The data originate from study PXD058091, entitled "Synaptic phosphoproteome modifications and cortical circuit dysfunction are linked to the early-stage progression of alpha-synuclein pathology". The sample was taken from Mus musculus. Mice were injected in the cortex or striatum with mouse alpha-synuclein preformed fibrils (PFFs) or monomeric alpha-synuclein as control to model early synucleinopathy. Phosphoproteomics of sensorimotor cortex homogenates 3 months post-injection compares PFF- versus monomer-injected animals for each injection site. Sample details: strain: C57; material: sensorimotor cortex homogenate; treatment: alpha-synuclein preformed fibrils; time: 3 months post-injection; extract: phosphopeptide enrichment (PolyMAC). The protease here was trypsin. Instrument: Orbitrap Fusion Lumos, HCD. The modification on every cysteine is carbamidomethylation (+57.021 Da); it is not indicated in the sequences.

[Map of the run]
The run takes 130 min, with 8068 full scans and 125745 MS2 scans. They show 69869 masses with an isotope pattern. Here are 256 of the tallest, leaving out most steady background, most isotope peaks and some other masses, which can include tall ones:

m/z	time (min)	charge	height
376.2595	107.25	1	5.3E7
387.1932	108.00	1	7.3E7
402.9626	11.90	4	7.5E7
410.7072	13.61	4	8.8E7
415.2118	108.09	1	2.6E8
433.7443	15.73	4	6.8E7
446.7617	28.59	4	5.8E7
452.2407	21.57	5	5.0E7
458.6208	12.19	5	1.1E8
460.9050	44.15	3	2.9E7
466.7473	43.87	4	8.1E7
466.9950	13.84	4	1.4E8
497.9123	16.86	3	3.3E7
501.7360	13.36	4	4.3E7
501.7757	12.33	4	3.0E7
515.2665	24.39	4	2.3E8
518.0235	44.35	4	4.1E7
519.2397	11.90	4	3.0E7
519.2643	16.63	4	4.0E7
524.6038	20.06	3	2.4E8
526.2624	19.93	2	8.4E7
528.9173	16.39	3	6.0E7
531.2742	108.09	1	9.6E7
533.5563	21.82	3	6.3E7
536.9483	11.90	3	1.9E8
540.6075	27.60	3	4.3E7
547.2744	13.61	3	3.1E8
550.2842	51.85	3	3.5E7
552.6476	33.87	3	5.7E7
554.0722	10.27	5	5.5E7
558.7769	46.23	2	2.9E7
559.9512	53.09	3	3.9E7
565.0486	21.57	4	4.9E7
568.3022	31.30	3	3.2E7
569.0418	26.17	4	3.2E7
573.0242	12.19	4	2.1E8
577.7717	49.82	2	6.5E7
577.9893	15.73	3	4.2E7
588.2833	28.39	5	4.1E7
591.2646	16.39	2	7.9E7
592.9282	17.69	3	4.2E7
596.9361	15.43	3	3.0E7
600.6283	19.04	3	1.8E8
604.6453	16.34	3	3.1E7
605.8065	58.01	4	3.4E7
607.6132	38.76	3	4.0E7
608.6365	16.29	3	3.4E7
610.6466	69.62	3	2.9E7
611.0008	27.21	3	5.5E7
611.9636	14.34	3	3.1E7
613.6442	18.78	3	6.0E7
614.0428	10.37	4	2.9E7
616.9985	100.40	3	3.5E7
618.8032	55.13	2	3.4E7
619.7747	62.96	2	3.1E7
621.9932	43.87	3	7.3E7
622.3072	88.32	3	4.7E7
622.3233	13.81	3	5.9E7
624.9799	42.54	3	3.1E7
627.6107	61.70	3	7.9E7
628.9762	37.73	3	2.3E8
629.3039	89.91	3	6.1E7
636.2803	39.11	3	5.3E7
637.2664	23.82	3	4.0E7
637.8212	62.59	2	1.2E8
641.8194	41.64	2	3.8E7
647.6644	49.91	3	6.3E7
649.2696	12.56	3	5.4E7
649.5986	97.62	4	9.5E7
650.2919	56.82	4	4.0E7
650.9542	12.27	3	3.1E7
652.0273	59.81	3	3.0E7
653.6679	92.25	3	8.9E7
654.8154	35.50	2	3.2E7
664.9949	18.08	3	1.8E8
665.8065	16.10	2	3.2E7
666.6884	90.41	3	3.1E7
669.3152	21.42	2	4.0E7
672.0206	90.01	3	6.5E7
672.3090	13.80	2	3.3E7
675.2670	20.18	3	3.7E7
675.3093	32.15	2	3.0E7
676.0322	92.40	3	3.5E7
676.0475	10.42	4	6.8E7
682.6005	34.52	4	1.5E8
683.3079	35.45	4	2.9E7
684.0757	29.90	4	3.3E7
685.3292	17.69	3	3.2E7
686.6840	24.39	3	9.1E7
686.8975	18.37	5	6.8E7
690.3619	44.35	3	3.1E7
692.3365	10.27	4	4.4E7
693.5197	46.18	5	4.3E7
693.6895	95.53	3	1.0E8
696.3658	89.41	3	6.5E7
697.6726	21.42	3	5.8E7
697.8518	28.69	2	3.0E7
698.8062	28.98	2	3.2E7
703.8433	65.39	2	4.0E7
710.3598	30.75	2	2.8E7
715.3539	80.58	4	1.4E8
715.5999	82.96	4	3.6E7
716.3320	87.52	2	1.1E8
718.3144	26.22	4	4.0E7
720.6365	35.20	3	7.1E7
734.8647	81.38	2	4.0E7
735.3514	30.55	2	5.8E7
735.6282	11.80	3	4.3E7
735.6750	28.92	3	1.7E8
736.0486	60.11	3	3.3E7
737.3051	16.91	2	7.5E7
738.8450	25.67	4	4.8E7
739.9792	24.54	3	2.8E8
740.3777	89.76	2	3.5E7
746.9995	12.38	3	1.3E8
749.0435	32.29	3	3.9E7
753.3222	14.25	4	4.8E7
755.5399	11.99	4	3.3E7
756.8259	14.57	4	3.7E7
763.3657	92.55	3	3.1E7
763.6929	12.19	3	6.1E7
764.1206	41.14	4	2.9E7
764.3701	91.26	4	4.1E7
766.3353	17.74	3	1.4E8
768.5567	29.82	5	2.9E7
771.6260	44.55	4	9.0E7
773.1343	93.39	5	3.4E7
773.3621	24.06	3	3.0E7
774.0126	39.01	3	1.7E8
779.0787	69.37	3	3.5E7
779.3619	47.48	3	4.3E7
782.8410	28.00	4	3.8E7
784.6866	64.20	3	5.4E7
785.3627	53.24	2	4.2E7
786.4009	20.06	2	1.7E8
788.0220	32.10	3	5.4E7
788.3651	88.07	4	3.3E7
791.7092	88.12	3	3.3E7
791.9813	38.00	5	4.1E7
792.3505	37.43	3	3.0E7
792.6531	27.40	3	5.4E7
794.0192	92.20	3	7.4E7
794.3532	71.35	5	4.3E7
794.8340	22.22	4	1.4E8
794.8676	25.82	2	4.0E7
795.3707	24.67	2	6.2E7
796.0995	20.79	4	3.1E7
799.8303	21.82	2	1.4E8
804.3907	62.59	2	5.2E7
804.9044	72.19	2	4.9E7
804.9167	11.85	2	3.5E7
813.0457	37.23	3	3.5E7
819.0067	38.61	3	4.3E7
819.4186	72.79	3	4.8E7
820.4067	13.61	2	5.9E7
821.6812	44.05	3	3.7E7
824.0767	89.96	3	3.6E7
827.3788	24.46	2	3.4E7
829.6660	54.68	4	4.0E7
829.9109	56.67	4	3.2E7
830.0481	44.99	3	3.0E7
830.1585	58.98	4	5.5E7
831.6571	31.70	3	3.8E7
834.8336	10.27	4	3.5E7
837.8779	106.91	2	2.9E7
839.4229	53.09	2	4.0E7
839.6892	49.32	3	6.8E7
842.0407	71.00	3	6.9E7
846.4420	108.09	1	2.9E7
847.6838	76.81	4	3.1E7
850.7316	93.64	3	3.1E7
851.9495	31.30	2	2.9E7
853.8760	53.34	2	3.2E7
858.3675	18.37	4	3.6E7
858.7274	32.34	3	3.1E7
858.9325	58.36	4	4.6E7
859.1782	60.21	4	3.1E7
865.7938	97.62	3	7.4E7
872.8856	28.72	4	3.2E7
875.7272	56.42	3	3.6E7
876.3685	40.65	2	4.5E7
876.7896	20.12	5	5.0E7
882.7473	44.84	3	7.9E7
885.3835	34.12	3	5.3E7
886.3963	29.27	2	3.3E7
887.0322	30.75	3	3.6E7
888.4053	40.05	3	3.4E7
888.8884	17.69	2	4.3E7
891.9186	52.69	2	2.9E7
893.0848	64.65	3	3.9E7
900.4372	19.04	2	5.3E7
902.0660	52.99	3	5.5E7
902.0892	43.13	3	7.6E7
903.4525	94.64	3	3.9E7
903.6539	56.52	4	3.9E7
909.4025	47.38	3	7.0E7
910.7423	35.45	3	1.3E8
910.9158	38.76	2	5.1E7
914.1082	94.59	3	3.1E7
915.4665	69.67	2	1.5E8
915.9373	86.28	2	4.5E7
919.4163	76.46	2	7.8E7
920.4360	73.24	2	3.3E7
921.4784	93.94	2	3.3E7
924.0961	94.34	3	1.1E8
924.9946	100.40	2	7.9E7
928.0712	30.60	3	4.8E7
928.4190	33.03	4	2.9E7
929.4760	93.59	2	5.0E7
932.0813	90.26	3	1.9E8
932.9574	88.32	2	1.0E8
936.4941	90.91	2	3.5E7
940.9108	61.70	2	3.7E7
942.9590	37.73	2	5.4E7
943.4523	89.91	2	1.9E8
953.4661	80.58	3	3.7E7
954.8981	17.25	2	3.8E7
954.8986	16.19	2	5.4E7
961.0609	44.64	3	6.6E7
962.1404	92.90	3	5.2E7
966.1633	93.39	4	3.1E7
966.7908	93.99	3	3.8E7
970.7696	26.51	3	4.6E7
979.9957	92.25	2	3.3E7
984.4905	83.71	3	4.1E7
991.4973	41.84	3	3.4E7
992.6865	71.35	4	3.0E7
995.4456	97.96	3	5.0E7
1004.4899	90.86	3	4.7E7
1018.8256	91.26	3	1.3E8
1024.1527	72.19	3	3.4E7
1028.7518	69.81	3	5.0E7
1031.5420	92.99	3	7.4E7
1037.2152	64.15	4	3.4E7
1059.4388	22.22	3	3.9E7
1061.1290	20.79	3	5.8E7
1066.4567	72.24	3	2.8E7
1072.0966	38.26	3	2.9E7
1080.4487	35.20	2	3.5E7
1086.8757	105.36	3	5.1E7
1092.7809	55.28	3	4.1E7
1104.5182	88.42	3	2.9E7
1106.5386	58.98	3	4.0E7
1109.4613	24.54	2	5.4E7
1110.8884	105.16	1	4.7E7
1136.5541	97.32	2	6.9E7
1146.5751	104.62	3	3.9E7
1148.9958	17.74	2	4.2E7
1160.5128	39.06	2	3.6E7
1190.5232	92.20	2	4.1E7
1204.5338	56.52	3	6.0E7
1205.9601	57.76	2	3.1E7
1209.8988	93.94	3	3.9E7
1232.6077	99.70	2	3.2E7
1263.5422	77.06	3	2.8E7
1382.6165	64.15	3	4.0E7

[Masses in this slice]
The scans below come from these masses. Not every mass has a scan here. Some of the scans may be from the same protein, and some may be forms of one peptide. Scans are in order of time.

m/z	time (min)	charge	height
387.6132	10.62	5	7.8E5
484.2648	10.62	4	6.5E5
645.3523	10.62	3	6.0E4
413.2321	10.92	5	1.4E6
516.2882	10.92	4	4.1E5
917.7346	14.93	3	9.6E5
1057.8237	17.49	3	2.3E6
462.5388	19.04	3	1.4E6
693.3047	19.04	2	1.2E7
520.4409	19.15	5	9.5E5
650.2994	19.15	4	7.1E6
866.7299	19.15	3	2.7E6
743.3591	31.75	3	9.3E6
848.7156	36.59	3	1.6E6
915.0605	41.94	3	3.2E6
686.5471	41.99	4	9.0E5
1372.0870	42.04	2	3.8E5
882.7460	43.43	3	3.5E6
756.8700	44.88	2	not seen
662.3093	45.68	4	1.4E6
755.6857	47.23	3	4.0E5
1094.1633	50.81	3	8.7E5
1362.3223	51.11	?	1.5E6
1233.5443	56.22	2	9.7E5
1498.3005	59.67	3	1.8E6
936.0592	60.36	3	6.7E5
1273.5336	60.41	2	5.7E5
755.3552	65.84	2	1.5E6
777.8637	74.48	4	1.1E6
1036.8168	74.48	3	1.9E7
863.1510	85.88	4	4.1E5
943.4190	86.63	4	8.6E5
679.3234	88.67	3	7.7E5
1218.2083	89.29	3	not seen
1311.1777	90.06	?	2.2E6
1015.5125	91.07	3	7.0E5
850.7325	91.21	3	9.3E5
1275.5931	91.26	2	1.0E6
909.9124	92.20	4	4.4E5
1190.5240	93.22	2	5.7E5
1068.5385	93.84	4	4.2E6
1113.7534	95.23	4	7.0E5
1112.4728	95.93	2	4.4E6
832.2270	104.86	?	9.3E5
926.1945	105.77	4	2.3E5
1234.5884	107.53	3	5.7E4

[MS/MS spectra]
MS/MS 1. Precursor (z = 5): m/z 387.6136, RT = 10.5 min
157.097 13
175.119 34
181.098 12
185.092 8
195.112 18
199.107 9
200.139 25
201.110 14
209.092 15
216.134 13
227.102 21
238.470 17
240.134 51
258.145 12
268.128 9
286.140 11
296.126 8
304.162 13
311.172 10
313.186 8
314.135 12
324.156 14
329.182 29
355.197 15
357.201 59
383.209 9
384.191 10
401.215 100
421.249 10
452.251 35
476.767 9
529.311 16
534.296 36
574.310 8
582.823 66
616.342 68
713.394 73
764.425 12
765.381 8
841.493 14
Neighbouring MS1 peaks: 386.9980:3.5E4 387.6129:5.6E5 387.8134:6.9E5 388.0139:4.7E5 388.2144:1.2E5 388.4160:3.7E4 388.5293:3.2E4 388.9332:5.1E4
Putative peptide: AKEPSEKPPEKPSKPER, probability 99%
Fragment assignments:
y1: 175.119
y2: 304.162
y3: 401.215
y3++: 201.110
y4: 529.311
y5: 616.342
y6: 713.394
y6++: 357.201
y6+++: 238.470
y7: 841.493
y7++: 421.249
y9++: 534.296
y10++: 582.823
b2: 200.139
b3: 329.182
y3-NH3: 384.191
y8-H2O++: 476.767
y10-NH3++: 574.310
b3-H2O: 311.172
internal-PS-CO: 157.097
internal-PS: 185.092
internal-PP: 195.112
internal-EP-CO: 199.107
internal-EP-H2O: 209.092
internal-SK: 216.134
internal-EP: 227.102
internal-KE-H2O: 240.134
internal-KE: 258.145
internal-EPS-H2O: 296.126
internal-KPS: 313.186
internal-EPS: 314.135
internal-PPE: 324.156
internal-KEP: 355.197
internal-EKPP: 452.251

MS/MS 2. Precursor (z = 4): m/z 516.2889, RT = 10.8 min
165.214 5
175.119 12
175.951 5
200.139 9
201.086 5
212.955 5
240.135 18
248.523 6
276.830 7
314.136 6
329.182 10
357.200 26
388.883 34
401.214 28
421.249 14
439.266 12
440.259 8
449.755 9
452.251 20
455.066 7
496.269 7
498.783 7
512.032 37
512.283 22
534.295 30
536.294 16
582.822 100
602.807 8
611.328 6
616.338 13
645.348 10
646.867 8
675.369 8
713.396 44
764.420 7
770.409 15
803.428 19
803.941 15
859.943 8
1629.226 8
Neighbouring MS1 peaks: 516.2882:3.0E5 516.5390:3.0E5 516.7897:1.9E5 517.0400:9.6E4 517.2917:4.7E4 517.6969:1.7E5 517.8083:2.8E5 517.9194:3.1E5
Compared with scan 1, this peptide measures about 128.09 Da heavier. Shared peaks include that scan's y1, y3, y5, y6, y6++, y7++, y9++ and y10++.
Putative peptide: KAKEPSEKPPEKPSKPER, probability 99%
Fragment assignments:
y1: 175.119
y3: 401.214
y5: 616.338
y6: 713.396
y6++: 357.200
y7++: 421.249
y9++: 534.295
y10++: 582.822
y10+++: 388.883
y11++: 646.867
y14++: 803.428
y17+++: 645.348
b2: 200.139
b7: 770.409
b8++: 449.755
b11++: 611.328
b12++: 675.369
y4-NH3: 512.283
b4-H2O: 439.266
b11-NH3++: 602.807
precursor-NH3++++: 512.032
internal-EPS: 314.136
internal-AKE: 329.182
internal-EKPP: 452.251

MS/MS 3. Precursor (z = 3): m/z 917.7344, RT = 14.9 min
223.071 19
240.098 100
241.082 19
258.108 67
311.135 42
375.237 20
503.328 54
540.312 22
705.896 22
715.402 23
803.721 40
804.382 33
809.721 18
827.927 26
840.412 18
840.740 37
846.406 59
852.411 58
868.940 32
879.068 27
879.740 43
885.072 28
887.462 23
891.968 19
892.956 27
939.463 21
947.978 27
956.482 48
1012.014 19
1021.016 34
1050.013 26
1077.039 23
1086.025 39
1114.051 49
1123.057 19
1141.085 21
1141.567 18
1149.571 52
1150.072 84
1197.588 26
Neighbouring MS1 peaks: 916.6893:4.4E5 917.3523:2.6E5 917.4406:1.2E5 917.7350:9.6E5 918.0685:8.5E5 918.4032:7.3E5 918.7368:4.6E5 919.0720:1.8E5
Putative peptide: none found

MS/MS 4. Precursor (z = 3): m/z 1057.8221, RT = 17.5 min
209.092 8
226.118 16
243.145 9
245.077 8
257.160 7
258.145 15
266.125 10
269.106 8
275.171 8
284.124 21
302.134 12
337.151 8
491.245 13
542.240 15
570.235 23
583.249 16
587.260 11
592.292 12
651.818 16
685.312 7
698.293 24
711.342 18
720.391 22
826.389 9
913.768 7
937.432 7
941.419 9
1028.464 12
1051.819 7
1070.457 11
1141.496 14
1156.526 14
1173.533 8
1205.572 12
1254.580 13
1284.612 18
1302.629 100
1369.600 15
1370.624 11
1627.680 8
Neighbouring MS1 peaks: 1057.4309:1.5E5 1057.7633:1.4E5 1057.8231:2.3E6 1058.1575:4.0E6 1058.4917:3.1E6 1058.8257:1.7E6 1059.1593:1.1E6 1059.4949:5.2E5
Putative peptide: DSVMHQKDEALDEENKPGGQQDKTSEQK, probability 99%
Fragment assignments:
y2: 275.171
y4: 491.245
y5: 592.292
y6: 720.391
y11: 1205.572
y12: 1302.629
y12++: 651.818
y21++: 1173.533
b3: 302.134
b5: 570.235
b6: 698.293
b7: 826.389
b8: 941.419
b9: 1070.457
b10: 1141.496
b11: 1254.580
b12: 1369.600
b12++: 685.312
b14: 1627.680
y2-H2O: 257.160
y2-NH3: 258.145
y12-H2O: 1284.612
b3-H2O: 284.124
a5: 542.240
precursor-H2O+++: 1051.819
internal-NK: 243.145
internal-DE: 245.077
internal-HQ: 266.125
internal-MH: 269.106
internal-PGGQQD: 583.249

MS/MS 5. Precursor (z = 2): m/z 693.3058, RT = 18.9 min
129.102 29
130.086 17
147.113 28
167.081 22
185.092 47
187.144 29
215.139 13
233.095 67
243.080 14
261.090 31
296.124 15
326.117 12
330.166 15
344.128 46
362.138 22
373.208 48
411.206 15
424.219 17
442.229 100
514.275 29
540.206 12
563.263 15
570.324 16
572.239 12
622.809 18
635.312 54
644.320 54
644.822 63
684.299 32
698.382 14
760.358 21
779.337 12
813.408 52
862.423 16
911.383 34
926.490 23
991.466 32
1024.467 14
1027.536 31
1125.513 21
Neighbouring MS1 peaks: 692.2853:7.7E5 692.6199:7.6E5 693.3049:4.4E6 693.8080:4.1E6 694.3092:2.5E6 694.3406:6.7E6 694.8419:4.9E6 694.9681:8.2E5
Putative peptide: EMTLDQKS(ph)PEK, probability 99%
Fragment assignments:
y1: 147.113
y3: 373.208
y4: 540.206
y7: 911.383
y8: 1024.467
y9: 1125.513
y9++: 563.263
b2: 261.090
b3: 362.138
y1-H2O: 129.102
y1-NH3: 130.086
y4-H3PO4: 442.229
y5-H3PO4: 570.324
y6-H3PO4: 698.382
y6-NH3: 779.337
y7-H3PO4: 813.408
y8-H3PO4: 926.490
y9-H3PO4: 1027.536
y9-H3PO4++: 514.275
b2-H2O: 243.080
b3-H2O: 344.128
b5-H2O: 572.239
a2: 233.095
precursor-H3PO4++: 644.320
precursor-H2O++: 684.299
internal-TL-CO: 187.144
internal-TL: 215.139
internal-TLD: 330.166
precursor-H3PO4++ 13C: 644.822

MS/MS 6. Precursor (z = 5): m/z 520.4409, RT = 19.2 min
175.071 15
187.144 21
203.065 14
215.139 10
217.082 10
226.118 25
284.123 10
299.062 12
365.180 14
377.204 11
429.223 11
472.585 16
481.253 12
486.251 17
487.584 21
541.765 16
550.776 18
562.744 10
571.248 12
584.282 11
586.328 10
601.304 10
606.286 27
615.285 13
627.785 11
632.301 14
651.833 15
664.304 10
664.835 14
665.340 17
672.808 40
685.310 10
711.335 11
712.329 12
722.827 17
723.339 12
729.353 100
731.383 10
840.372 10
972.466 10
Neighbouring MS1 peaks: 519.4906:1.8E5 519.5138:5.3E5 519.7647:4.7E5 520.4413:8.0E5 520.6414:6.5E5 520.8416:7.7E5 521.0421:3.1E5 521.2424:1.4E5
Against scan 4, this peptide measures about 573.28 Da lighter. The peaks in common include that scan's b12++. Shifted by that mass, divided by the ion's charge: that scan's y11 to 632.301 (y6 here), y12 to 729.353 (y7 here), y12++ to 365.180 (y7++ here).
Putative peptide: DSVMHQKDEALDEENKPGGQQDK, probability 90%
Fragment assignments:
y6: 632.301
y7: 729.353
y7++: 365.180
y8++: 429.223
y9++: 486.251
y10++: 550.776
y11++: 615.285
y12++: 672.808
b2: 203.065
b10++: 571.248
b11++: 627.785
b12++: 685.310
y7-H2O: 711.335
y7-NH3: 712.329
y10-H2O++: 541.765
y11-H2O++: 606.286
y12-NH3++: 664.304
b3-H2O: 284.123
b10-NH3++: 562.744
a2: 175.071

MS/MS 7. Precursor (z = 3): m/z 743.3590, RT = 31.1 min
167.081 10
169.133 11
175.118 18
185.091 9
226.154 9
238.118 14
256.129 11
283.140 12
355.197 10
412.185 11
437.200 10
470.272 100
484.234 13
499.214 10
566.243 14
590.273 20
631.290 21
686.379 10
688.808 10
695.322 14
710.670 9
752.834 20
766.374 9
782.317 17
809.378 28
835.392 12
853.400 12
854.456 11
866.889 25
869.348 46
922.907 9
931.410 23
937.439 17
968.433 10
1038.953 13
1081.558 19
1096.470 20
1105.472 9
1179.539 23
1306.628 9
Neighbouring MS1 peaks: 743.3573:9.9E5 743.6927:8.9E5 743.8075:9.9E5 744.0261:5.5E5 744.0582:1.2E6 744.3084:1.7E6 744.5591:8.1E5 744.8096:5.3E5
Putative peptide: VPSAPGQESPVPDTKST(ph)PPTR, probability 35%; or VPSAPGQESPVPDTKS(ph)TPPTR, probability 30%; or VPSAPGQESPVPDT(ph)KSTPPTR, probability 25%
Fragment assignments, taking the likeliest candidate:
y1: 175.118
y4: 470.272
y8++: 484.234
y10: 1179.539
y10++: 590.273
y17++: 937.439
b4: 355.197
b8: 766.374
b9: 853.400
y10-H3PO4: 1081.558
y11-NH3++: 631.290
b9-H2O: 835.392
b19-NH3++: 968.433
a2: 169.133
internal-PS-H2O: 167.081
internal-PS: 185.091
internal-PSA-H2O: 238.118
internal-PSA: 256.129
internal-PGQ: 283.140
internal-PGQE: 412.185
internal-PGQES: 499.214

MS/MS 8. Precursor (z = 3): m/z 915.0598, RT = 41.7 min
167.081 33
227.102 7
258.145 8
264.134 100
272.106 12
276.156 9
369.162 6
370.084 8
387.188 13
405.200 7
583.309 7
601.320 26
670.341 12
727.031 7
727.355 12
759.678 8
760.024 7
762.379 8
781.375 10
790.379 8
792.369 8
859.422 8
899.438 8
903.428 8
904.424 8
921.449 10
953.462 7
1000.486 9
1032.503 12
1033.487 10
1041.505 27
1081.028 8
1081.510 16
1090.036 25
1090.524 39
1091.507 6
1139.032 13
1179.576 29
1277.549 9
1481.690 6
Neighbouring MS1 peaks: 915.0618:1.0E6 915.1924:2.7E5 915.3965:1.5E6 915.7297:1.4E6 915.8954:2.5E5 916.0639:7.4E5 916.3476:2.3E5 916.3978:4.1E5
Putative peptide: MAS(ph)PPPSGPPSAAHTPFHQS(ph)PVEEK, probability 90%
Fragment assignments:
y2: 276.156
y3: 405.200
y5: 601.320
y10: 1277.549
y21++: 1139.032
b3: 370.084
y2-H2O: 258.145
y3-H2O: 387.188
y5-H2O: 583.309
y6-H3PO4: 670.341
y10-H3PO4: 1179.576
y20-H3PO4++: 1041.505
y21-H3PO4++: 1090.036
b3-H3PO4: 272.106
b4-H3PO4: 369.162

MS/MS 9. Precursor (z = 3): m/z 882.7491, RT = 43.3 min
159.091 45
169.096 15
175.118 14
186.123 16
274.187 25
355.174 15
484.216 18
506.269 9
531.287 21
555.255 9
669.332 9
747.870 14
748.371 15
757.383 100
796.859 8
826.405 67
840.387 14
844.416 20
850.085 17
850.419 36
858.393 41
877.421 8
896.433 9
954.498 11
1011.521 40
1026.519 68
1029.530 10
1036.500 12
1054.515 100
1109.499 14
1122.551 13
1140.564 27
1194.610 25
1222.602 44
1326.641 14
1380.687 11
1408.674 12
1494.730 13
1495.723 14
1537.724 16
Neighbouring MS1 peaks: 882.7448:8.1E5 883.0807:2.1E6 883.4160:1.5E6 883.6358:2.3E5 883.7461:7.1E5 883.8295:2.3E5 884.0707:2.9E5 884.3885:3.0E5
Putative peptide: ETSPTRGEPVPAWEGKS(ph)PEQEVR, probability 99%
Fragment assignments:
y1: 175.118
y2: 274.187
y4: 531.287
y6: 757.383
y9: 1109.499
y9++: 555.255
y13++: 796.859
b8: 858.393
b10: 1054.515
b12: 1222.602
b13: 1408.674
b14: 1537.724
y7-H3PO4: 826.405
y8-H3PO4: 954.498
y9-H3PO4: 1011.521
y9-H3PO4++: 506.269
y10-H3PO4: 1140.564
y11-H3PO4: 1326.641
y13-H3PO4: 1494.730
y13-H3PO4++: 747.870
b8-H2O: 840.387
b10-H2O: 1036.500
b17-H3PO4++: 896.433
a10: 1026.519
a12: 1194.610
a13: 1380.687
precursor-H3PO4+++: 850.085
internal-PA: 169.096
internal-GK: 186.123
internal-PAW: 355.174
internal-PAWE: 484.216
internal-PAWEGK: 669.332
immonium W: 159.091
y13-H3PO4++ 13C: 748.371
precursor-H3PO4+++ 13C: 850.419
y13-H3PO4 13C: 1495.723

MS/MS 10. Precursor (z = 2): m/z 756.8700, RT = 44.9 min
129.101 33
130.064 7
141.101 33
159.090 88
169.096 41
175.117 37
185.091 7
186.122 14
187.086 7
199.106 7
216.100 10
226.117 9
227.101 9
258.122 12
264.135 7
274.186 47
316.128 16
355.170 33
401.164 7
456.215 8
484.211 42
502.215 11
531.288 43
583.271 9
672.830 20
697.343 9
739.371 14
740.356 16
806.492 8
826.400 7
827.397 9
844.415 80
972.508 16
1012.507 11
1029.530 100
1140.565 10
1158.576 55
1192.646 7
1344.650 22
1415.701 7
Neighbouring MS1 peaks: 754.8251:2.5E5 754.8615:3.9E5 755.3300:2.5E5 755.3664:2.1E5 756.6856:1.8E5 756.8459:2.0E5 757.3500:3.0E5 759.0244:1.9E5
Compared with scan 9, this peptide measures about 1133.50 Da lighter. The peaks in common include that scan's y1, y2 and y4.
Putative peptide: PAWEGKSPEQEVR, probability 99%
Fragment assignments:
y1: 175.117
y2: 274.186
y4: 531.288
y7: 844.415
y8: 972.508
y9: 1029.530
y10: 1158.576
y11: 1344.650
y11++: 672.830
y12: 1415.701
b2: 169.096
b3: 355.170
b4: 484.211
y6-H2O: 739.371
y6-NH3: 740.356
y7-H2O: 826.400
y7-NH3: 827.397
y9-NH3: 1012.507
y10-H2O: 1140.565
a2: 141.101
internal-SP: 185.091
internal-GK: 186.122
internal-PE-CO: 199.106
internal-PE: 227.101
internal-AW: 258.122
internal-WE: 316.128
internal-PEQEV: 583.271
immonium W: 159.090

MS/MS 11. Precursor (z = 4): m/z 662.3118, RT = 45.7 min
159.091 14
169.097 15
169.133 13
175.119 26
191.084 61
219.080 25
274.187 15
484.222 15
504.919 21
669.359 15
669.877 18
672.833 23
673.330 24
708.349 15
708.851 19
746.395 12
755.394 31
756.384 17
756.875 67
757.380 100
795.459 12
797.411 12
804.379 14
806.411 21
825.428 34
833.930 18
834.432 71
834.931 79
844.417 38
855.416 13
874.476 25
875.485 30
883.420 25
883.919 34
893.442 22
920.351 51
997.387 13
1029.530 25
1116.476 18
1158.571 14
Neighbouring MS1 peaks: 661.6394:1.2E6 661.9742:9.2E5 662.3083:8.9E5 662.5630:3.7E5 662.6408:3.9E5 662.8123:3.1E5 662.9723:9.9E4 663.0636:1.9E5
The same neutral mass as scan 9, at another charge, but 2 min later. A modification may sit on another residue here, which would move the fragments between the two sites. The peaks in common include scan 9's y1, y2 and y6.
Putative peptide: ETS(ph)PTRGEPVPAWEGKSPEQEVR, probability 70%; or ET(ph)SPTRGEPVPAWEGKSPEQEVR, probability 15%; or ETSPT(ph)RGEPVPAWEGKSPEQEVR, probability 10%
Fragment assignments, taking the likeliest candidate:
y1: 175.119
y2: 274.187
y6: 757.380
y7: 844.417
y9: 1029.530
y10: 1158.571
y11++: 672.833
y12++: 708.349
y13++: 756.875
y13+++: 504.919
y14++: 806.411
y14-H2O++: 797.411
b8-H2O: 920.351
b10-H2O: 1116.476
internal-PA: 169.097
internal-PAWE: 484.222
immonium W: 159.091
y11++ 13C: 673.330
y12++ 13C: 708.851

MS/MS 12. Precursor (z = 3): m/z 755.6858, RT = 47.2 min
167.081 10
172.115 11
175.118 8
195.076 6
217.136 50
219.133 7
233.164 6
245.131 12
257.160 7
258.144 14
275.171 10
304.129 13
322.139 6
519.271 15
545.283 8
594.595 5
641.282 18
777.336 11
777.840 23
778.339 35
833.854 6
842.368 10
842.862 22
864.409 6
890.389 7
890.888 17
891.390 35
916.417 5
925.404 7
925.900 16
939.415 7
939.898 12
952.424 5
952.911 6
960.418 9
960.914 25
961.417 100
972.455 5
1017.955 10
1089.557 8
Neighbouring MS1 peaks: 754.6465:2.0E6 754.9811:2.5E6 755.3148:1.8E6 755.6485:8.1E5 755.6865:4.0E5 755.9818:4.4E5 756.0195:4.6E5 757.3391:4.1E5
Putative peptide: SSFLEDKSTT(ph)PKEMTLDQK, probability 35%; or SSFLEDKS(ph)TTPKEMTLDQK, probability 15%; or SSFLEDKST(ph)TPKEMTLDQK, probability 5%
Fragment assignments, taking the likeliest candidate:
y2: 275.171
y7: 864.409
y9: 1089.557
y9++: 545.283
y16++: 972.455
b3: 322.139
y2-H2O: 257.160
y2-NH3: 258.144
b3-H2O: 304.129

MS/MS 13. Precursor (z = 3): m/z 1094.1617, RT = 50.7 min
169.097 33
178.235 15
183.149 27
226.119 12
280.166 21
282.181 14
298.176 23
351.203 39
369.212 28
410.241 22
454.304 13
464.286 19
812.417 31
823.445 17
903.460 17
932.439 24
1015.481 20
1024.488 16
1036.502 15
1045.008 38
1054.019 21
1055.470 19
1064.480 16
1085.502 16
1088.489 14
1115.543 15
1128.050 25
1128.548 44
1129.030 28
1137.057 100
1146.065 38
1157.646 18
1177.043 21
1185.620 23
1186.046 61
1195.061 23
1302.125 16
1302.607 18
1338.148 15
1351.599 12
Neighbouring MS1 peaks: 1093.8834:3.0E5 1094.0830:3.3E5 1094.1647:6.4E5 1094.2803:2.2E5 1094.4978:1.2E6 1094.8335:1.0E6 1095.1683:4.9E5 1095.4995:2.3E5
Putative peptide: APISLSQDPS(ph)PPLNGSTTSCGPDRRTPS(ph)PK, probability 35%; or APISLSQDPS(ph)PPLNGSTTSCGPDRRT(ph)PSPK, probability 10%
Fragment assignments, taking the likeliest candidate:
y8: 1036.502
b2: 169.097
b3: 282.181
b4: 369.212
b8: 812.417
y4-H3PO4: 410.241
y7-H2O: 903.460
y9-H2O: 1115.543
y20-H3PO4++: 1054.019
y22-H3PO4++: 1186.046
b4-H2O: 351.203
b5-H2O: 464.286
b26-H3PO4++: 1338.148
precursor-NH3+++: 1088.489
internal-PIS-H2O: 280.166
internal-PIS: 298.176

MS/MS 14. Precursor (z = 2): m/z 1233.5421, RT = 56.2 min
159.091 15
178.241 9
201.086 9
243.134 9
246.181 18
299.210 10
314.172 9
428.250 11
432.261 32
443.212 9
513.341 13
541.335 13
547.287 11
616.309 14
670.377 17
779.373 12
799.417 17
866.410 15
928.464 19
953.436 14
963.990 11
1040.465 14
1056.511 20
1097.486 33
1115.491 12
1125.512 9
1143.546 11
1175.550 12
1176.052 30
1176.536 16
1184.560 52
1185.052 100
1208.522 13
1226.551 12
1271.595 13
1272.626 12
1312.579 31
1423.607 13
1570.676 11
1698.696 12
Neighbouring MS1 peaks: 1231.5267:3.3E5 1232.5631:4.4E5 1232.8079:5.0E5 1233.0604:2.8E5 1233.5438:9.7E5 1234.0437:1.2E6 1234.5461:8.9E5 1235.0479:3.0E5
Putative peptide: KVAELEEEQSQGSSSYS(ph)DWVK, probability 95%
Fragment assignments:
y2: 246.181
y3: 432.261
y4: 547.287
b3: 299.210
b4: 428.250
b5: 541.335
b6: 670.377
b7: 799.417
b8: 928.464
b9: 1056.511
b10: 1143.546
b11: 1271.595
y5-H3PO4: 616.309
y6-H3PO4: 779.373
y7-H3PO4: 866.410
y8-H3PO4: 953.436
y9-H3PO4: 1040.465
y10-H3PO4: 1097.486
y12-H3PO4: 1312.579
a5: 513.341
precursor-H3PO4++: 1184.560
internal-AE: 201.086
internal-EL: 243.134
internal-AEL: 314.172
internal-AELE: 443.212
immonium W: 159.091
precursor-H3PO4++ 13C: 1185.052

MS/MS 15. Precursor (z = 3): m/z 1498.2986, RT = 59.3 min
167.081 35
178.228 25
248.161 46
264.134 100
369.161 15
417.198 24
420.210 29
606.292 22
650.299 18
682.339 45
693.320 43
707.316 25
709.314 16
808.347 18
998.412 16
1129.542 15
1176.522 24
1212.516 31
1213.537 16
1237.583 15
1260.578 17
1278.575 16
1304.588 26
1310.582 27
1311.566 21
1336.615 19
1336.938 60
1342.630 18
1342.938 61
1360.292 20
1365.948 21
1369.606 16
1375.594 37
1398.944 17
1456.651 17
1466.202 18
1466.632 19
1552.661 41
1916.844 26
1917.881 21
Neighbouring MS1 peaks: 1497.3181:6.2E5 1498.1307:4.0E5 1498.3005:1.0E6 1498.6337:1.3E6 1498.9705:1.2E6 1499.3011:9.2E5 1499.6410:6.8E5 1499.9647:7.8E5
Putative peptide: MAS(ph)PPPSGPPSAAHTPFHQS(ph)PVEEKSEPQDFQEDSWGDTK, probability 40%; or MAS(ph)PPPSGPPSAAHTPFHQSPVEEKS(ph)EPQDFQEDSWGDTK, probability 15%; or MAS(ph)PPPSGPPSAAHT(ph)PFHQSPVEEKSEPQDFQEDSWGDTK, probability 10%; or MASPPPS(ph)GPPSAAHTPFHQS(ph)PVEEKSEPQDFQEDSWGDTK, probability 5%
Fragment assignments, taking the likeliest candidate:
y2: 248.161
y4: 420.210
y5: 606.292
y6: 693.320
y7: 808.347
y10: 1212.516
y13: 1552.661
y34++: 1916.844
b15: 1466.632
b4-H3PO4: 369.161
b7-H3PO4: 650.299
b8-H3PO4: 707.316

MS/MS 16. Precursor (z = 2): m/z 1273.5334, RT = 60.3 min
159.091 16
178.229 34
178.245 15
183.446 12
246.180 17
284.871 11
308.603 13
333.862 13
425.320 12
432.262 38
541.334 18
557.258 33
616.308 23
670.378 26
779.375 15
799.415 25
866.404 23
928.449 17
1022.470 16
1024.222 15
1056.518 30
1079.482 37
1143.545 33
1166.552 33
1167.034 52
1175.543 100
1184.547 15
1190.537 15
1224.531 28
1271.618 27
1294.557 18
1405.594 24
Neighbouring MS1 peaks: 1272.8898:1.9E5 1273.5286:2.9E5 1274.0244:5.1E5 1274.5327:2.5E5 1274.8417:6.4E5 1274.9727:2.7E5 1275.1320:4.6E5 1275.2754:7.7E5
Putative peptide: KVAELEEEQSQGS(ph)SSYS(ph)DWVK, probability 35%; or KVAELEEEQSQGSS(ph)SYS(ph)DWVK, probability 30%; or KVAELEEEQSQGSSS(ph)YS(ph)DWVK, probability 5%
Fragment assignments, taking the likeliest candidate:
y2: 246.180
y3: 432.262
b5: 541.334
b6: 670.378
b7: 799.415
b8: 928.449
b9: 1056.518
b10: 1143.545
b11: 1271.618
y5-H3PO4: 616.308
y6-H3PO4: 779.375
y7-H3PO4: 866.404
precursor-H3PO4++: 1224.531
immonium W: 159.091

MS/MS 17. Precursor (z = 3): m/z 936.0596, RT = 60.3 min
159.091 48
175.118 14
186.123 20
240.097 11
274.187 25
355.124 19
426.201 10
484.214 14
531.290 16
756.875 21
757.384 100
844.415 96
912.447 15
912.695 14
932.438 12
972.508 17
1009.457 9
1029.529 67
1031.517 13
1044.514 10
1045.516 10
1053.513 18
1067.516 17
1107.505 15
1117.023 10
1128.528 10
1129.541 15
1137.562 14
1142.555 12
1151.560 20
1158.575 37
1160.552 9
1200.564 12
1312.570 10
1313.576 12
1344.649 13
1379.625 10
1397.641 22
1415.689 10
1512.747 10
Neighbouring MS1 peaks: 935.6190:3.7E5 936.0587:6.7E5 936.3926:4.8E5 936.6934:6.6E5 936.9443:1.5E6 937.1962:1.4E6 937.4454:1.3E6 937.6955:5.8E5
Compared with scan 9, the neutral mass is about 159.93 Da heavier. Recurring here: scan 9's y1, y2, y4 and y6.
Putative peptide: ET(ph)S(ph)PT(ph)RGEPVPAWEGKSPEQEVR, probability 65%
Fragment assignments:
y1: 175.118
y2: 274.187
y4: 531.290
y6: 757.384
y7: 844.415
y8: 972.508
y9: 1029.529
y10: 1158.575
y11: 1344.649
y12: 1415.689
y13: 1512.747
y13++: 756.875
internal-GK: 186.123
immonium W: 159.091

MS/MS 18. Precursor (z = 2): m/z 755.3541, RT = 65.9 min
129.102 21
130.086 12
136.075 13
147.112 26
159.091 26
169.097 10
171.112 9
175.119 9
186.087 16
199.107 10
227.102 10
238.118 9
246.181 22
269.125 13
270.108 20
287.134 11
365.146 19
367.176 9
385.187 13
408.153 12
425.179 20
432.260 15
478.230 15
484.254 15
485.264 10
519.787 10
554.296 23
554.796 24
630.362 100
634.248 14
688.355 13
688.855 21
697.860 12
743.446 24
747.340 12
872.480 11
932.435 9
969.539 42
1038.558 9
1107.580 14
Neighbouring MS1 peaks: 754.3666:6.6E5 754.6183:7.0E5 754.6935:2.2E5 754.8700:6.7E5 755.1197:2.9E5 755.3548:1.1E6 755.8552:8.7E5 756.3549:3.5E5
Putative peptide: QGTSS(ph)PELPTWVK, probability 98%
Fragment assignments:
y1: 147.112
y2: 246.181
y3: 432.260
y5: 630.362
y6: 743.446
y7: 872.480
y8: 969.539
b2: 186.087
b3: 287.134
y1-H2O: 129.102
y1-NH3: 130.086
y9-H3PO4: 1038.558
y9-H3PO4++: 519.787
b3-H2O: 269.125
b3-NH3: 270.108
internal-PT-CO: 171.112
internal-PT: 199.107
internal-PE: 227.102
internal-PTW-H2O: 367.176
internal-PTW: 385.187
internal-PTWV: 484.254
immonium W: 159.091

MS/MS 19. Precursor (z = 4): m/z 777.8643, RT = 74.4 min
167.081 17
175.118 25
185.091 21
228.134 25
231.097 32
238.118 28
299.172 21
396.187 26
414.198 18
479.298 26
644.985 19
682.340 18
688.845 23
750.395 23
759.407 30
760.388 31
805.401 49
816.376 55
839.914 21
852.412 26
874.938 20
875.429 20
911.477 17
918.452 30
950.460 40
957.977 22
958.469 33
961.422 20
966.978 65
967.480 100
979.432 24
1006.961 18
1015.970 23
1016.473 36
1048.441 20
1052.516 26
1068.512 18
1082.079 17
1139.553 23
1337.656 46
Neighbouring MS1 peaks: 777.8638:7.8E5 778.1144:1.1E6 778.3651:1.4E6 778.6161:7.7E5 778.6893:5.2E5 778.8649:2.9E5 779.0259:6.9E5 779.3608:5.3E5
Putative peptide: TEATQGLDYVPSAGTIS(ph)PTSSLEEDKGFK, probability 85%
Fragment assignments:
y4: 479.298
y7: 852.412
y9: 1052.516
y10: 1139.553
y12: 1337.656
y19++: 1015.970
b2: 231.097
b8: 816.376
b9: 979.432
y14-H3PO4++: 760.388
y17-H3PO4++: 874.938
y18-H3PO4++: 918.452
y19-H3PO4++: 966.978
y19-H2O++: 1006.961
b9-H2O: 961.422
internal-PS-H2O: 167.081
internal-PS: 185.091
internal-QGL: 299.172
internal-QGLD: 414.198
y19-H3PO4++ 13C: 967.480
y19++ 13C: 1016.473

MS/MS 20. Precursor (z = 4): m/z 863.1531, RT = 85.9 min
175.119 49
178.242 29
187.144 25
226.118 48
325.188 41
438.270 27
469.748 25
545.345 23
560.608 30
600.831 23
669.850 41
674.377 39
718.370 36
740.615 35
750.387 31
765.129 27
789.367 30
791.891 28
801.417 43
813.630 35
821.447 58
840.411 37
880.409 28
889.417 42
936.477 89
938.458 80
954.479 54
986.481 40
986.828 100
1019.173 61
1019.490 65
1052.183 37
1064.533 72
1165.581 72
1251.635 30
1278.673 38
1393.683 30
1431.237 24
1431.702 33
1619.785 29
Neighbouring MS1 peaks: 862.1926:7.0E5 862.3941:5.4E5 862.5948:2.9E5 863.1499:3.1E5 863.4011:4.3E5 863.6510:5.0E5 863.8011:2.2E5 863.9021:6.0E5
Putative peptide: GAAPPPAASGHRELALS(ph)S(ph)PEDLTQDFEELKR, probability 55%; or GAAPPPAAS(ph)GHRELALSS(ph)PEDLTQDFEELKR, probability 25%; or GAAPPPAAS(ph)GHRELALS(ph)SPEDLTQDFEELKR, probability 10%
Fragment assignments, taking the likeliest candidate:
y1: 175.119
y4: 545.345
y5: 674.377
y6: 821.447
y7: 936.477
y8: 1064.533
y9: 1165.581
y10: 1278.673
y11: 1393.683
y13: 1619.785

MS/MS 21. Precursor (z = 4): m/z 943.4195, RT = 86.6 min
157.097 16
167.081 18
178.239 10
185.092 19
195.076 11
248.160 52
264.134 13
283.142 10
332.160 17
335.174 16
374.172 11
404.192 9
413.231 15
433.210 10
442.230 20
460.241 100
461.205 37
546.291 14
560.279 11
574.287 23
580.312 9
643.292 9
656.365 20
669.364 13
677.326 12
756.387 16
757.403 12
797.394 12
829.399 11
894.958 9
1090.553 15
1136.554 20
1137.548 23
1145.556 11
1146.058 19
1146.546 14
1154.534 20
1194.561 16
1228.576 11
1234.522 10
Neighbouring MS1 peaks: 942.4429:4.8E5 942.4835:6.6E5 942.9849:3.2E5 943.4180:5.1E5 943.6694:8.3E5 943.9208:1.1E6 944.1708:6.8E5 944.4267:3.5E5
Putative peptide: SPFEIIS(ph)PPAS(ph)PPEMTGQRVPSAPGQES(ph)PVPDTK, probability 80%
Fragment assignments:
y2: 248.160
y4: 460.241
y6: 656.365
y11: 1234.522
y22++: 1194.561
b2: 185.092
b3: 332.160
b4: 461.205
b5: 574.287
y4-H2O: 442.230
y11-H3PO4: 1136.554
y22-H3PO4++: 1145.556
b2-H2O: 167.081
b6-H2O: 669.364
b7-H3PO4: 756.387
a2: 157.097
a4: 433.210
a5: 546.291
internal-PGQ: 283.142
internal-PFE: 374.172
y11-H3PO4 13C: 1137.548
y22-H3PO4++ 13C: 1146.058

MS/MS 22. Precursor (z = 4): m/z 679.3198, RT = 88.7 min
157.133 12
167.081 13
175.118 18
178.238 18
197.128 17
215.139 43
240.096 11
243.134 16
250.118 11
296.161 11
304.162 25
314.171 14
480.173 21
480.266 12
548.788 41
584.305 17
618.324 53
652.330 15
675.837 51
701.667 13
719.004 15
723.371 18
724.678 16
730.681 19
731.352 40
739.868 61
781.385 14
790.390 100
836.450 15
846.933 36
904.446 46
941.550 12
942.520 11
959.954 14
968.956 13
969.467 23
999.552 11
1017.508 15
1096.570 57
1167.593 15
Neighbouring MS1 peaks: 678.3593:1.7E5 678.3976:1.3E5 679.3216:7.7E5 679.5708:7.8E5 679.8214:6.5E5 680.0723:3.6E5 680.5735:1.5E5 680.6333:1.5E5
Putative peptide: ELALSS(ph)PEDLTQDFEELKREER, probability 75%; or ELALS(ph)SPEDLTQDFEELKREER, probability 20%
Fragment assignments, taking the likeliest candidate:
y1: 175.118
y2: 304.162
y7++: 480.266
y9++: 618.324
y10++: 675.837
y11++: 739.868
y12++: 790.390
y13++: 846.933
y14++: 904.446
b2: 243.134
b3: 314.171
y11-NH3++: 731.352
y12-H2O++: 781.385
y15-H2O++: 959.954
b3-H2O: 296.161
a2: 215.139

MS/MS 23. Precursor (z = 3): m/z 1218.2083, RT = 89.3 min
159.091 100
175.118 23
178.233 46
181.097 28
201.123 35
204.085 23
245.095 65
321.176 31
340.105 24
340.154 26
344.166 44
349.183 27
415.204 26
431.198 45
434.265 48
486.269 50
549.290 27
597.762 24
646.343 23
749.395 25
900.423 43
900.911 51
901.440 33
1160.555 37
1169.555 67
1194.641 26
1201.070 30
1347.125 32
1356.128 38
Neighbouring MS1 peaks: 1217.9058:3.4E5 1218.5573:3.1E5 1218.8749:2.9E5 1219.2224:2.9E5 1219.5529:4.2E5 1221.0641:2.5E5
Putative peptide: DLWPM(ox)VS(ph)PEDTQSLSFSEESPSKETSLDISSK, probability 20%; or DLWPM(ox)VSPEDTQSLSFSEES(ph)PSKETSLDISSK, probability 15%; or DLWPM(ox)VSPEDTQSLSFS(ph)EESPSKETSLDISSK, probability 5%; or DLWPM(ox)VSPEDTQSLS(ph)FSEESPSKETSLDISSK, probability 5%
Fragment assignments, taking the likeliest candidate:
y3: 321.176
y4: 434.265
y5: 549.290
y7: 749.395
y11: 1194.641
y12++: 646.343
b3: 415.204
y25-NH3++: 1356.128
a2: 201.123
internal-PM(ox)V: 344.166
immonium W: 159.091

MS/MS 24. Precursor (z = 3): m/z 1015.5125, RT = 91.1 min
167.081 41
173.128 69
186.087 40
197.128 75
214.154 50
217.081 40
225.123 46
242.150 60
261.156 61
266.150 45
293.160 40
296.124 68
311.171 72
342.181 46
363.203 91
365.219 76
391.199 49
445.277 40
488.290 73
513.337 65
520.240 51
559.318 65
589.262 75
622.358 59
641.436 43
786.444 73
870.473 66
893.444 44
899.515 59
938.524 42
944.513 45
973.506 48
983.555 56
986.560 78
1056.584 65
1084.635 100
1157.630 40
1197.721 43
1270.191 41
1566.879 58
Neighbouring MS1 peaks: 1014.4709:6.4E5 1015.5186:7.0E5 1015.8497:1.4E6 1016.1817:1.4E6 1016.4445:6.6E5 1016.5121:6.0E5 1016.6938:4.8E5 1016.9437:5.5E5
Putative peptide: QLS(ph)PESLGT(ph)LQFGELSLGKEEKGPLVK, probability 35%; or QLS(ph)PES(ph)LGTLQFGELSLGKEEKGPLVK, probability 35%; or QLS(ph)PESLGTLQFGELS(ph)LGKEEKGPLVK, probability 15%
Fragment assignments, taking the likeliest candidate:
y5: 513.337
y6: 641.436
y8: 899.515
y10: 1084.635
y11: 1197.721
y18++: 986.560
b2: 242.150
y15-NH3: 1566.879
y20-H3PO4++: 1056.584
b2-NH3: 225.123
b3-H3PO4: 311.171
a2: 214.154

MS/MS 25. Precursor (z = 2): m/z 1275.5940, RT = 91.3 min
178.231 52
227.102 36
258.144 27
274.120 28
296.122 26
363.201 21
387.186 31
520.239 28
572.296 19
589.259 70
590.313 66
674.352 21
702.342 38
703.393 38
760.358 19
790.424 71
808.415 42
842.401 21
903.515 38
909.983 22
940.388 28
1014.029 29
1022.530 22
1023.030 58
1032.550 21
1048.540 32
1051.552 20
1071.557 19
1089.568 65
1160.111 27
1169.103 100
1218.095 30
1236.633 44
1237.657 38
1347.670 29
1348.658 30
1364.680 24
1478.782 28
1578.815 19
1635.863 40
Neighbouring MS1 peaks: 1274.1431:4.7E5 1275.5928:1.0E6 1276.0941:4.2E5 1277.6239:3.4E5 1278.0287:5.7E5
Putative peptide: QLS(ph)PES(ph)LGTLQFGELSLGKEEK, probability 98%
Fragment assignments:
y5: 590.313
y6: 703.393
y7: 790.424
y8: 903.515
y9: 1032.550
y10: 1089.568
y11: 1236.633
y12: 1364.680
y14: 1578.815
y15: 1635.863
y2-H2O: 258.144
y3-H2O: 387.186
y5-H2O: 572.296
y10-H2O: 1071.557
y12-NH3: 1347.670
y12-NH3++: 674.352
y19-H3PO4++: 1022.530
internal-PE: 227.102

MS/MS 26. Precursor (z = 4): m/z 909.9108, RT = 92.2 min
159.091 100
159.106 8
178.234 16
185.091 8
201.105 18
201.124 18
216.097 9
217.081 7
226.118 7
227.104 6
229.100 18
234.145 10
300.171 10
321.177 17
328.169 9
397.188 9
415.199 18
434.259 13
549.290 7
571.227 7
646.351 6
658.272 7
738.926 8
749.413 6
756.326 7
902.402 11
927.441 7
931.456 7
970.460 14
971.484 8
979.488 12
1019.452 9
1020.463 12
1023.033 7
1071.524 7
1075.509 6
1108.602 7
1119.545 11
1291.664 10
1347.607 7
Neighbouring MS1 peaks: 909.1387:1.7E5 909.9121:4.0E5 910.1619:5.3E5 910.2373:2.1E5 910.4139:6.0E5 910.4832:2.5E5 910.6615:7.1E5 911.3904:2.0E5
Putative peptide: DLWPMVSPEDTQSLSFSEES(ph)PSKETSLDISSK, probability 65%; or DLWPMVSPEDTQSLSFS(ph)EESPSKETSLDISSK, probability 20%
Fragment assignments, taking the likeliest candidate:
y2: 234.145
y3: 321.177
y4: 434.259
y5: 549.290
y7: 749.413
y9: 979.488
y12: 1291.664
y12++: 646.351
y16++: 902.402
y18++: 1019.452
b3: 415.199
y18-H3PO4++: 970.460
y24-NH3++: 1347.607
b3-H2O: 397.188
a2: 201.124
internal-SP: 185.091
internal-PM-CO: 201.105
internal-QS: 216.097
internal-DT: 217.081
internal-PE: 227.104
internal-PM: 229.100
internal-LW: 300.171
internal-PMV: 328.169
internal-PEDTQS: 658.272
immonium W: 159.091

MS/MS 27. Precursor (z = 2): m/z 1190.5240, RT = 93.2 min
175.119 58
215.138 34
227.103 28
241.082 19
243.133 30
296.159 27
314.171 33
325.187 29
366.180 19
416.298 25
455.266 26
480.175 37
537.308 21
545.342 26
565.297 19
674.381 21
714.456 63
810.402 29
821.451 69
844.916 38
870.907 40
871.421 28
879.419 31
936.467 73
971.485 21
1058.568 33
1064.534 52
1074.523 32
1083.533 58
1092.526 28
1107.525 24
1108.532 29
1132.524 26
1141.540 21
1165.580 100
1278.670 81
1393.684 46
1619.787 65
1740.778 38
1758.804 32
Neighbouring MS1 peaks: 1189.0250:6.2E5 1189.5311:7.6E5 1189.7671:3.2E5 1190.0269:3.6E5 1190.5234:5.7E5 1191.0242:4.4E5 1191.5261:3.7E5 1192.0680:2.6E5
Putative peptide: ELALS(ph)S(ph)PEDLTQDFEELKR, probability 99%
Fragment assignments:
y1: 175.119
y3: 416.298
y4: 545.342
y5: 674.381
y6: 821.451
y7: 936.467
y8: 1064.534
y9: 1165.580
y10: 1278.670
y11: 1393.684
y13: 1619.787
y13++: 810.402
b2: 243.133
b3: 314.171
y14-H3PO4++: 844.916
b3-H2O: 296.159
a2: 215.138
precursor-H3PO4++: 1141.540
internal-PE: 227.103

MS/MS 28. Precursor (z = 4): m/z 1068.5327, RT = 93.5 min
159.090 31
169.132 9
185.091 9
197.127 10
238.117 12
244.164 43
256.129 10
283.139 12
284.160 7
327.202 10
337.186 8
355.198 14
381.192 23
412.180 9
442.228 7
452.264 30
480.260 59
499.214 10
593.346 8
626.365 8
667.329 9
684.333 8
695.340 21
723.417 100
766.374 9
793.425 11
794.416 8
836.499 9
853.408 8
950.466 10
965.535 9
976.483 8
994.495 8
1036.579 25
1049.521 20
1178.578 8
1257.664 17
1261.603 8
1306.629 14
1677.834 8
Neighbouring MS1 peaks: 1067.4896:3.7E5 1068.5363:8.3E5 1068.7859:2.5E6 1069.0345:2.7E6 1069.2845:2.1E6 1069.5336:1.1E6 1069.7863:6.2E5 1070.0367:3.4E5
Putative peptide: VPSAPGQESPVPDTKSTPPTRNEPTT(ph)PSWLAEIPPWVPK, probability 30%; or VPSAPGQESPVPDTKST(ph)PPTRNEPTTPSWLAEIPPWVPK, probability 25%; or VPSAPGQESPVPDTKS(ph)TPPTRNEPTTPSWLAEIPPWVPK, probability 10%; or VPSAPGQESPVPDTKSTPPTRNEPTTPS(ph)WLAEIPPWVPK, probability 10%
Fragment assignments, taking the likeliest candidate:
y2: 244.164
y5: 626.365
y6: 723.417
y7: 836.499
y8: 965.535
y9: 1036.579
b2: 197.127
b3: 284.160
b4: 355.198
b8: 766.374
b9: 853.408
b10: 950.466
b11: 1049.521
b13: 1261.603
b4-H2O: 337.186
b23-NH3++: 1178.578
a2: 169.132
a4: 327.202
internal-PS: 185.091
internal-PSA-H2O: 238.117
internal-PSA: 256.129
internal-PGQ: 283.139
internal-PPW: 381.192
internal-PGQE: 412.180
internal-PDTK: 442.228
internal-PPWV: 480.260
internal-PGQES: 499.214
internal-PSWLAE: 684.333
internal-PPTRNE: 695.340
immonium W: 159.090

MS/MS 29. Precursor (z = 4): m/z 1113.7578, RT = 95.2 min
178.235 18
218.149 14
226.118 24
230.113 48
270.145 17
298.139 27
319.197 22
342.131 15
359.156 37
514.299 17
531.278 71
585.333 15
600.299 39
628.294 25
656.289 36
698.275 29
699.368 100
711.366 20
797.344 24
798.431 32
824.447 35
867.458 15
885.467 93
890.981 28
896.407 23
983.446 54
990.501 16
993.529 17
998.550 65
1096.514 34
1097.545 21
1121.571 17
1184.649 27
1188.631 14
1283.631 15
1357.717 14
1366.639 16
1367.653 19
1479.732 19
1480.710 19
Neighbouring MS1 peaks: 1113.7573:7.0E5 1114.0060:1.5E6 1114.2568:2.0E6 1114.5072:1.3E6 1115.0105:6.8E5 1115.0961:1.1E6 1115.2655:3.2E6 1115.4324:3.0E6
Putative peptide: TQEPAEPQKDELLGFTDQSFS(ph)PEDAESLSVLSVVS(ph)PDTAK, probability 55%; or TQEPAEPQKDELLGFTDQS(ph)FSPEDAESLSVLSVVS(ph)PDTAK, probability 15%; or TQEPAEPQKDELLGFTDQSFSPEDAES(ph)LSVLSVVS(ph)PDTAK, probability 10%; or TQEPAEPQKDELLGFT(ph)DQSFSPEDAESLSVLSVVS(ph)PDTAK, probability 5%
Fragment assignments, taking the likeliest candidate:
y2: 218.149
y3: 319.197
y5: 531.278
y6: 698.275
y7: 797.344
y8: 896.407
y9: 983.446
b2: 230.113
b3: 359.156
b6: 656.289
b12: 1366.639
b13: 1479.732
y6-H3PO4: 600.299
y7-H3PO4: 699.368
y8-H3PO4: 798.431
y9-H3PO4: 885.467
y10-H3PO4: 998.550
y12-H3PO4: 1184.649
b3-NH3: 342.131
a6: 628.294
internal-PQ: 226.118
internal-EPA: 298.139
internal-PQKDEL: 711.366
b12 13C: 1367.653

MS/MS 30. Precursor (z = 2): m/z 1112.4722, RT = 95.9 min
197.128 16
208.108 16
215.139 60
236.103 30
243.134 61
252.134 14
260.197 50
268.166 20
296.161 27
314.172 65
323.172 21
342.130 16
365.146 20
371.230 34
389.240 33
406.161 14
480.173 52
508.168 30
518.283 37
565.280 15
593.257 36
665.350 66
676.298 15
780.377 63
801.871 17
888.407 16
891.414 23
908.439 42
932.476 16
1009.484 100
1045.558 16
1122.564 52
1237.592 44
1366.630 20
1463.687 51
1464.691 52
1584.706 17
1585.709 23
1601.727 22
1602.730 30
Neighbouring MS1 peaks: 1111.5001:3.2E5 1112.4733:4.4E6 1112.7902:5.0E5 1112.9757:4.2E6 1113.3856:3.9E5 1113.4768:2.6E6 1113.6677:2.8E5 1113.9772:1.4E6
Relative to scan 27, the neutral mass is about 156.10 Da lighter. The peaks in common include scan 27's b2 and b3. Shifted by that mass: that scan's y3 to 260.197 (y2 here), y4 to 389.240 (y3 here), y5 to 518.283 (y4 here), y6 to 665.350 (y5 here), y7 to 780.377 (y6 here).
Putative peptide: ELALS(ph)S(ph)PEDLTQDFEELK, probability 99%
Fragment assignments:
y2: 260.197
y3: 389.240
y4: 518.283
y5: 665.350
y6: 780.377
y7: 908.439
y8: 1009.484
y9: 1122.564
y10: 1237.592
y11: 1366.630
y12: 1463.687
b2: 243.134
b3: 314.172
y3-H2O: 371.230
y7-NH3: 891.414
b3-H2O: 296.161
a2: 215.139
internal-PED: 342.130
internal-FEE: 406.161
y12 13C: 1464.691

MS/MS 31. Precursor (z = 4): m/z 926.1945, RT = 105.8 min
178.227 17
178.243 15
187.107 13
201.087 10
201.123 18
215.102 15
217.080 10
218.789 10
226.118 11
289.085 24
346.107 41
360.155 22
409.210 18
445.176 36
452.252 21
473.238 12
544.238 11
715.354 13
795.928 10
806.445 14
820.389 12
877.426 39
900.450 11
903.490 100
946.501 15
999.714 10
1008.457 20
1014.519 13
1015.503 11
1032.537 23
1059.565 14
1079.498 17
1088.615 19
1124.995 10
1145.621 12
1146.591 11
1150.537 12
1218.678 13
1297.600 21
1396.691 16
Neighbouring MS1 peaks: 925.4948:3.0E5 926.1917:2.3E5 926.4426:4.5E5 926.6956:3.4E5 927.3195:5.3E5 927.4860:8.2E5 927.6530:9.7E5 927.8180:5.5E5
Putative peptide: (ac)-MDGVAEFSEYVSETVDVPSPFDLLEPPTSGGFLK, probability 60%
Fragment assignments:
y8: 806.445
y9: 903.490
y9++: 452.252
y10: 1032.537
y11: 1145.621
b2: 289.085
b3: 346.107
b4: 445.176
y10-H2O: 1014.519
y10-NH3: 1015.503
internal-PFD: 360.155
internal-PFDL: 473.238
internal-PSPFD: 544.238

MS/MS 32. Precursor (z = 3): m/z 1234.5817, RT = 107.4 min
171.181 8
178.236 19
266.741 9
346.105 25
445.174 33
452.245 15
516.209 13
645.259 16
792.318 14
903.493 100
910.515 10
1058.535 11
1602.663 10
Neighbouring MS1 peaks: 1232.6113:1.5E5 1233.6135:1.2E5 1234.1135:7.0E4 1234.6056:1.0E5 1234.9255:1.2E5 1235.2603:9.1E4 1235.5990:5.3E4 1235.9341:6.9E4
Putative peptide: (ac)-MDGVAEFSEYVSETVDVPSPFDLLEPPTSGGFLK, probability 60%
Fragment assignments:
y9: 903.493
y9++: 452.245
b3: 346.105
b4: 445.174
b5: 516.209
b6: 645.259
b7: 792.318

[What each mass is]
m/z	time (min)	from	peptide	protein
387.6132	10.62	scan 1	AKEPSEKPPEKPSKPER	Map1a
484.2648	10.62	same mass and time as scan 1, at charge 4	AKEPSEKPPEKPSKPER	Map1a
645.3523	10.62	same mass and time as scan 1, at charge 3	AKEPSEKPPEKPSKPER	Map1a
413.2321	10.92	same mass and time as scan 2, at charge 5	KAKEPSEKPPEKPSKPER	Map1a
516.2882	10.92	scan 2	KAKEPSEKPPEKPSKPER	Map1a
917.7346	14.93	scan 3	no label	-
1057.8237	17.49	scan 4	DSVMHQKDEALDEENKPGGQQDKTSEQK	Map1a
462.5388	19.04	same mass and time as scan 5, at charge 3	EMTLDQKS(ph)PEK	Map1a
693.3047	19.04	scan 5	EMTLDQKS(ph)PEK	Map1a
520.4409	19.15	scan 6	DSVMHQKDEALDEENKPGGQQDK	Map1a
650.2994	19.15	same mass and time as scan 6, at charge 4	DSVMHQKDEALDEENKPGGQQDK	Map1a
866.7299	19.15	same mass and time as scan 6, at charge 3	DSVMHQKDEALDEENKPGGQQDK	Map1a
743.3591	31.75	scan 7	VPSAPGQESPVPDTKST(ph)PPTR (site uncertain)	Map1a
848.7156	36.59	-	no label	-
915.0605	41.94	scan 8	MAS(ph)PPPSGPPSAAHTPFHQS(ph)PVEEK	Map1a
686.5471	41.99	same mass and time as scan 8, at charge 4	MAS(ph)PPPSGPPSAAHTPFHQS(ph)PVEEK	Map1a
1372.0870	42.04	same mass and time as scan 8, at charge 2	MAS(ph)PPPSGPPSAAHTPFHQS(ph)PVEEK	Map1a
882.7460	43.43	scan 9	ETSPTRGEPVPAWEGKS(ph)PEQEVR	Map1a
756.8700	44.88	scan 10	PAWEGKSPEQEVR	Map1a
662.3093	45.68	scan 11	ETS(ph)PTRGEPVPAWEGKSPEQEVR (site uncertain)	Map1a
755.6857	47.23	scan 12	SSFLEDKSTT(ph)PKEMTLDQK (only a guess)	Map1a, if the peptide is right
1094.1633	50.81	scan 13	APISLSQDPS(ph)PPLNGSTTSCGPDRRTPS(ph)PK (only a guess)	Map1a, if the peptide is right
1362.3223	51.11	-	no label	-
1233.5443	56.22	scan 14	KVAELEEEQSQGSSSYS(ph)DWVK	Map1a
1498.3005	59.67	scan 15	MAS(ph)PPPSGPPSAAHTPFHQS(ph)PVEEKSEPQDFQEDSWGDTK (only a guess)	Map1a, if the peptide is right
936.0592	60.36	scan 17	ET(ph)S(ph)PT(ph)RGEPVPAWEGKSPEQEVR (uncertain)	Map1a, if the peptide is right
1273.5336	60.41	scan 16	KVAELEEEQSQGS(ph)SSYS(ph)DWVK (only a guess)	Map1a, if the peptide is right
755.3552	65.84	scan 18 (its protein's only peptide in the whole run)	QGTSS(ph)PELPTWVK	Palm3 (rests on one peptide)
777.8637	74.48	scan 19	TEATQGLDYVPSAGTIS(ph)PTSSLEEDKGFK	Map1a
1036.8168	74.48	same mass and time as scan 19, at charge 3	TEATQGLDYVPSAGTIS(ph)PTSSLEEDKGFK	Map1a
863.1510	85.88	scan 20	GAAPPPAASGHRELALS(ph)S(ph)PEDLTQDFEELKR (site uncertain)	Map1a
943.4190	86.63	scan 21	SPFEIIS(ph)PPAS(ph)PPEMTGQRVPSAPGQES(ph)PVPDTK (uncertain)	Map1a, if the peptide is right
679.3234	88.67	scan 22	ELALSS(ph)PEDLTQDFEELKREER (site uncertain)	Map1a
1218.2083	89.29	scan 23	DLWPM(ox)VS(ph)PEDTQSLSFSEESPSKETSLDISSK (only a guess)	Map1a, if the peptide is right
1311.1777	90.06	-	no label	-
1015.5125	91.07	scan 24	QLS(ph)PESLGT(ph)LQFGELSLGKEEKGPLVK (site uncertain)	Map1a
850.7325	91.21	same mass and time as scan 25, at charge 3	QLS(ph)PES(ph)LGTLQFGELSLGKEEK	Map1a
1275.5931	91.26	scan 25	QLS(ph)PES(ph)LGTLQFGELSLGKEEK	Map1a
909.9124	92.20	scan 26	DLWPMVSPEDTQSLSFSEES(ph)PSKETSLDISSK (site uncertain)	Map1a
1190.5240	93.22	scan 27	ELALS(ph)S(ph)PEDLTQDFEELKR	Map1a
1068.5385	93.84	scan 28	VPSAPGQESPVPDTKSTPPTRNEPTT(ph)PSWLAEIPPWVPK (only a guess)	Map1a, if the peptide is right
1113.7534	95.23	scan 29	TQEPAEPQKDELLGFTDQSFS(ph)PEDAESLSVLSVVS(ph)PDTAK (site uncertain)	Map1a
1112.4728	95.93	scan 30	ELALS(ph)S(ph)PEDLTQDFEELK	Map1a
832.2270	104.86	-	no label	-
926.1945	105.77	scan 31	(ac)-MDGVAEFSEYVSETVDVPSPFDLLEPPTSGGFLK (uncertain)	Map1a, if the peptide is right
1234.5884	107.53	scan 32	(ac)-MDGVAEFSEYVSETVDVPSPFDLLEPPTSGGFLK (uncertain)	Map1a, if the peptide is right

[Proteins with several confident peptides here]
- Scans 1, 2, 4, 5, 6, 7, 8, 9, 10, 11, 14, 19, 20, 22, 24, 25, 26, 27, 29 and 30: 19 peptides of Microtubule-associated protein 1A (Map1a, Q9QYR6). These scans cover residues 105-125, 362-379, 510-543, 879-907, 989-1013, 1113-1152, 1171-1229, 1369-1396, 1573-1583, 1632-1654 and 1781-1801 of its 2776 residues. Scans 12, 13, 15, 16, 17, 21, 23, 28, 31 and 32 may belong here too.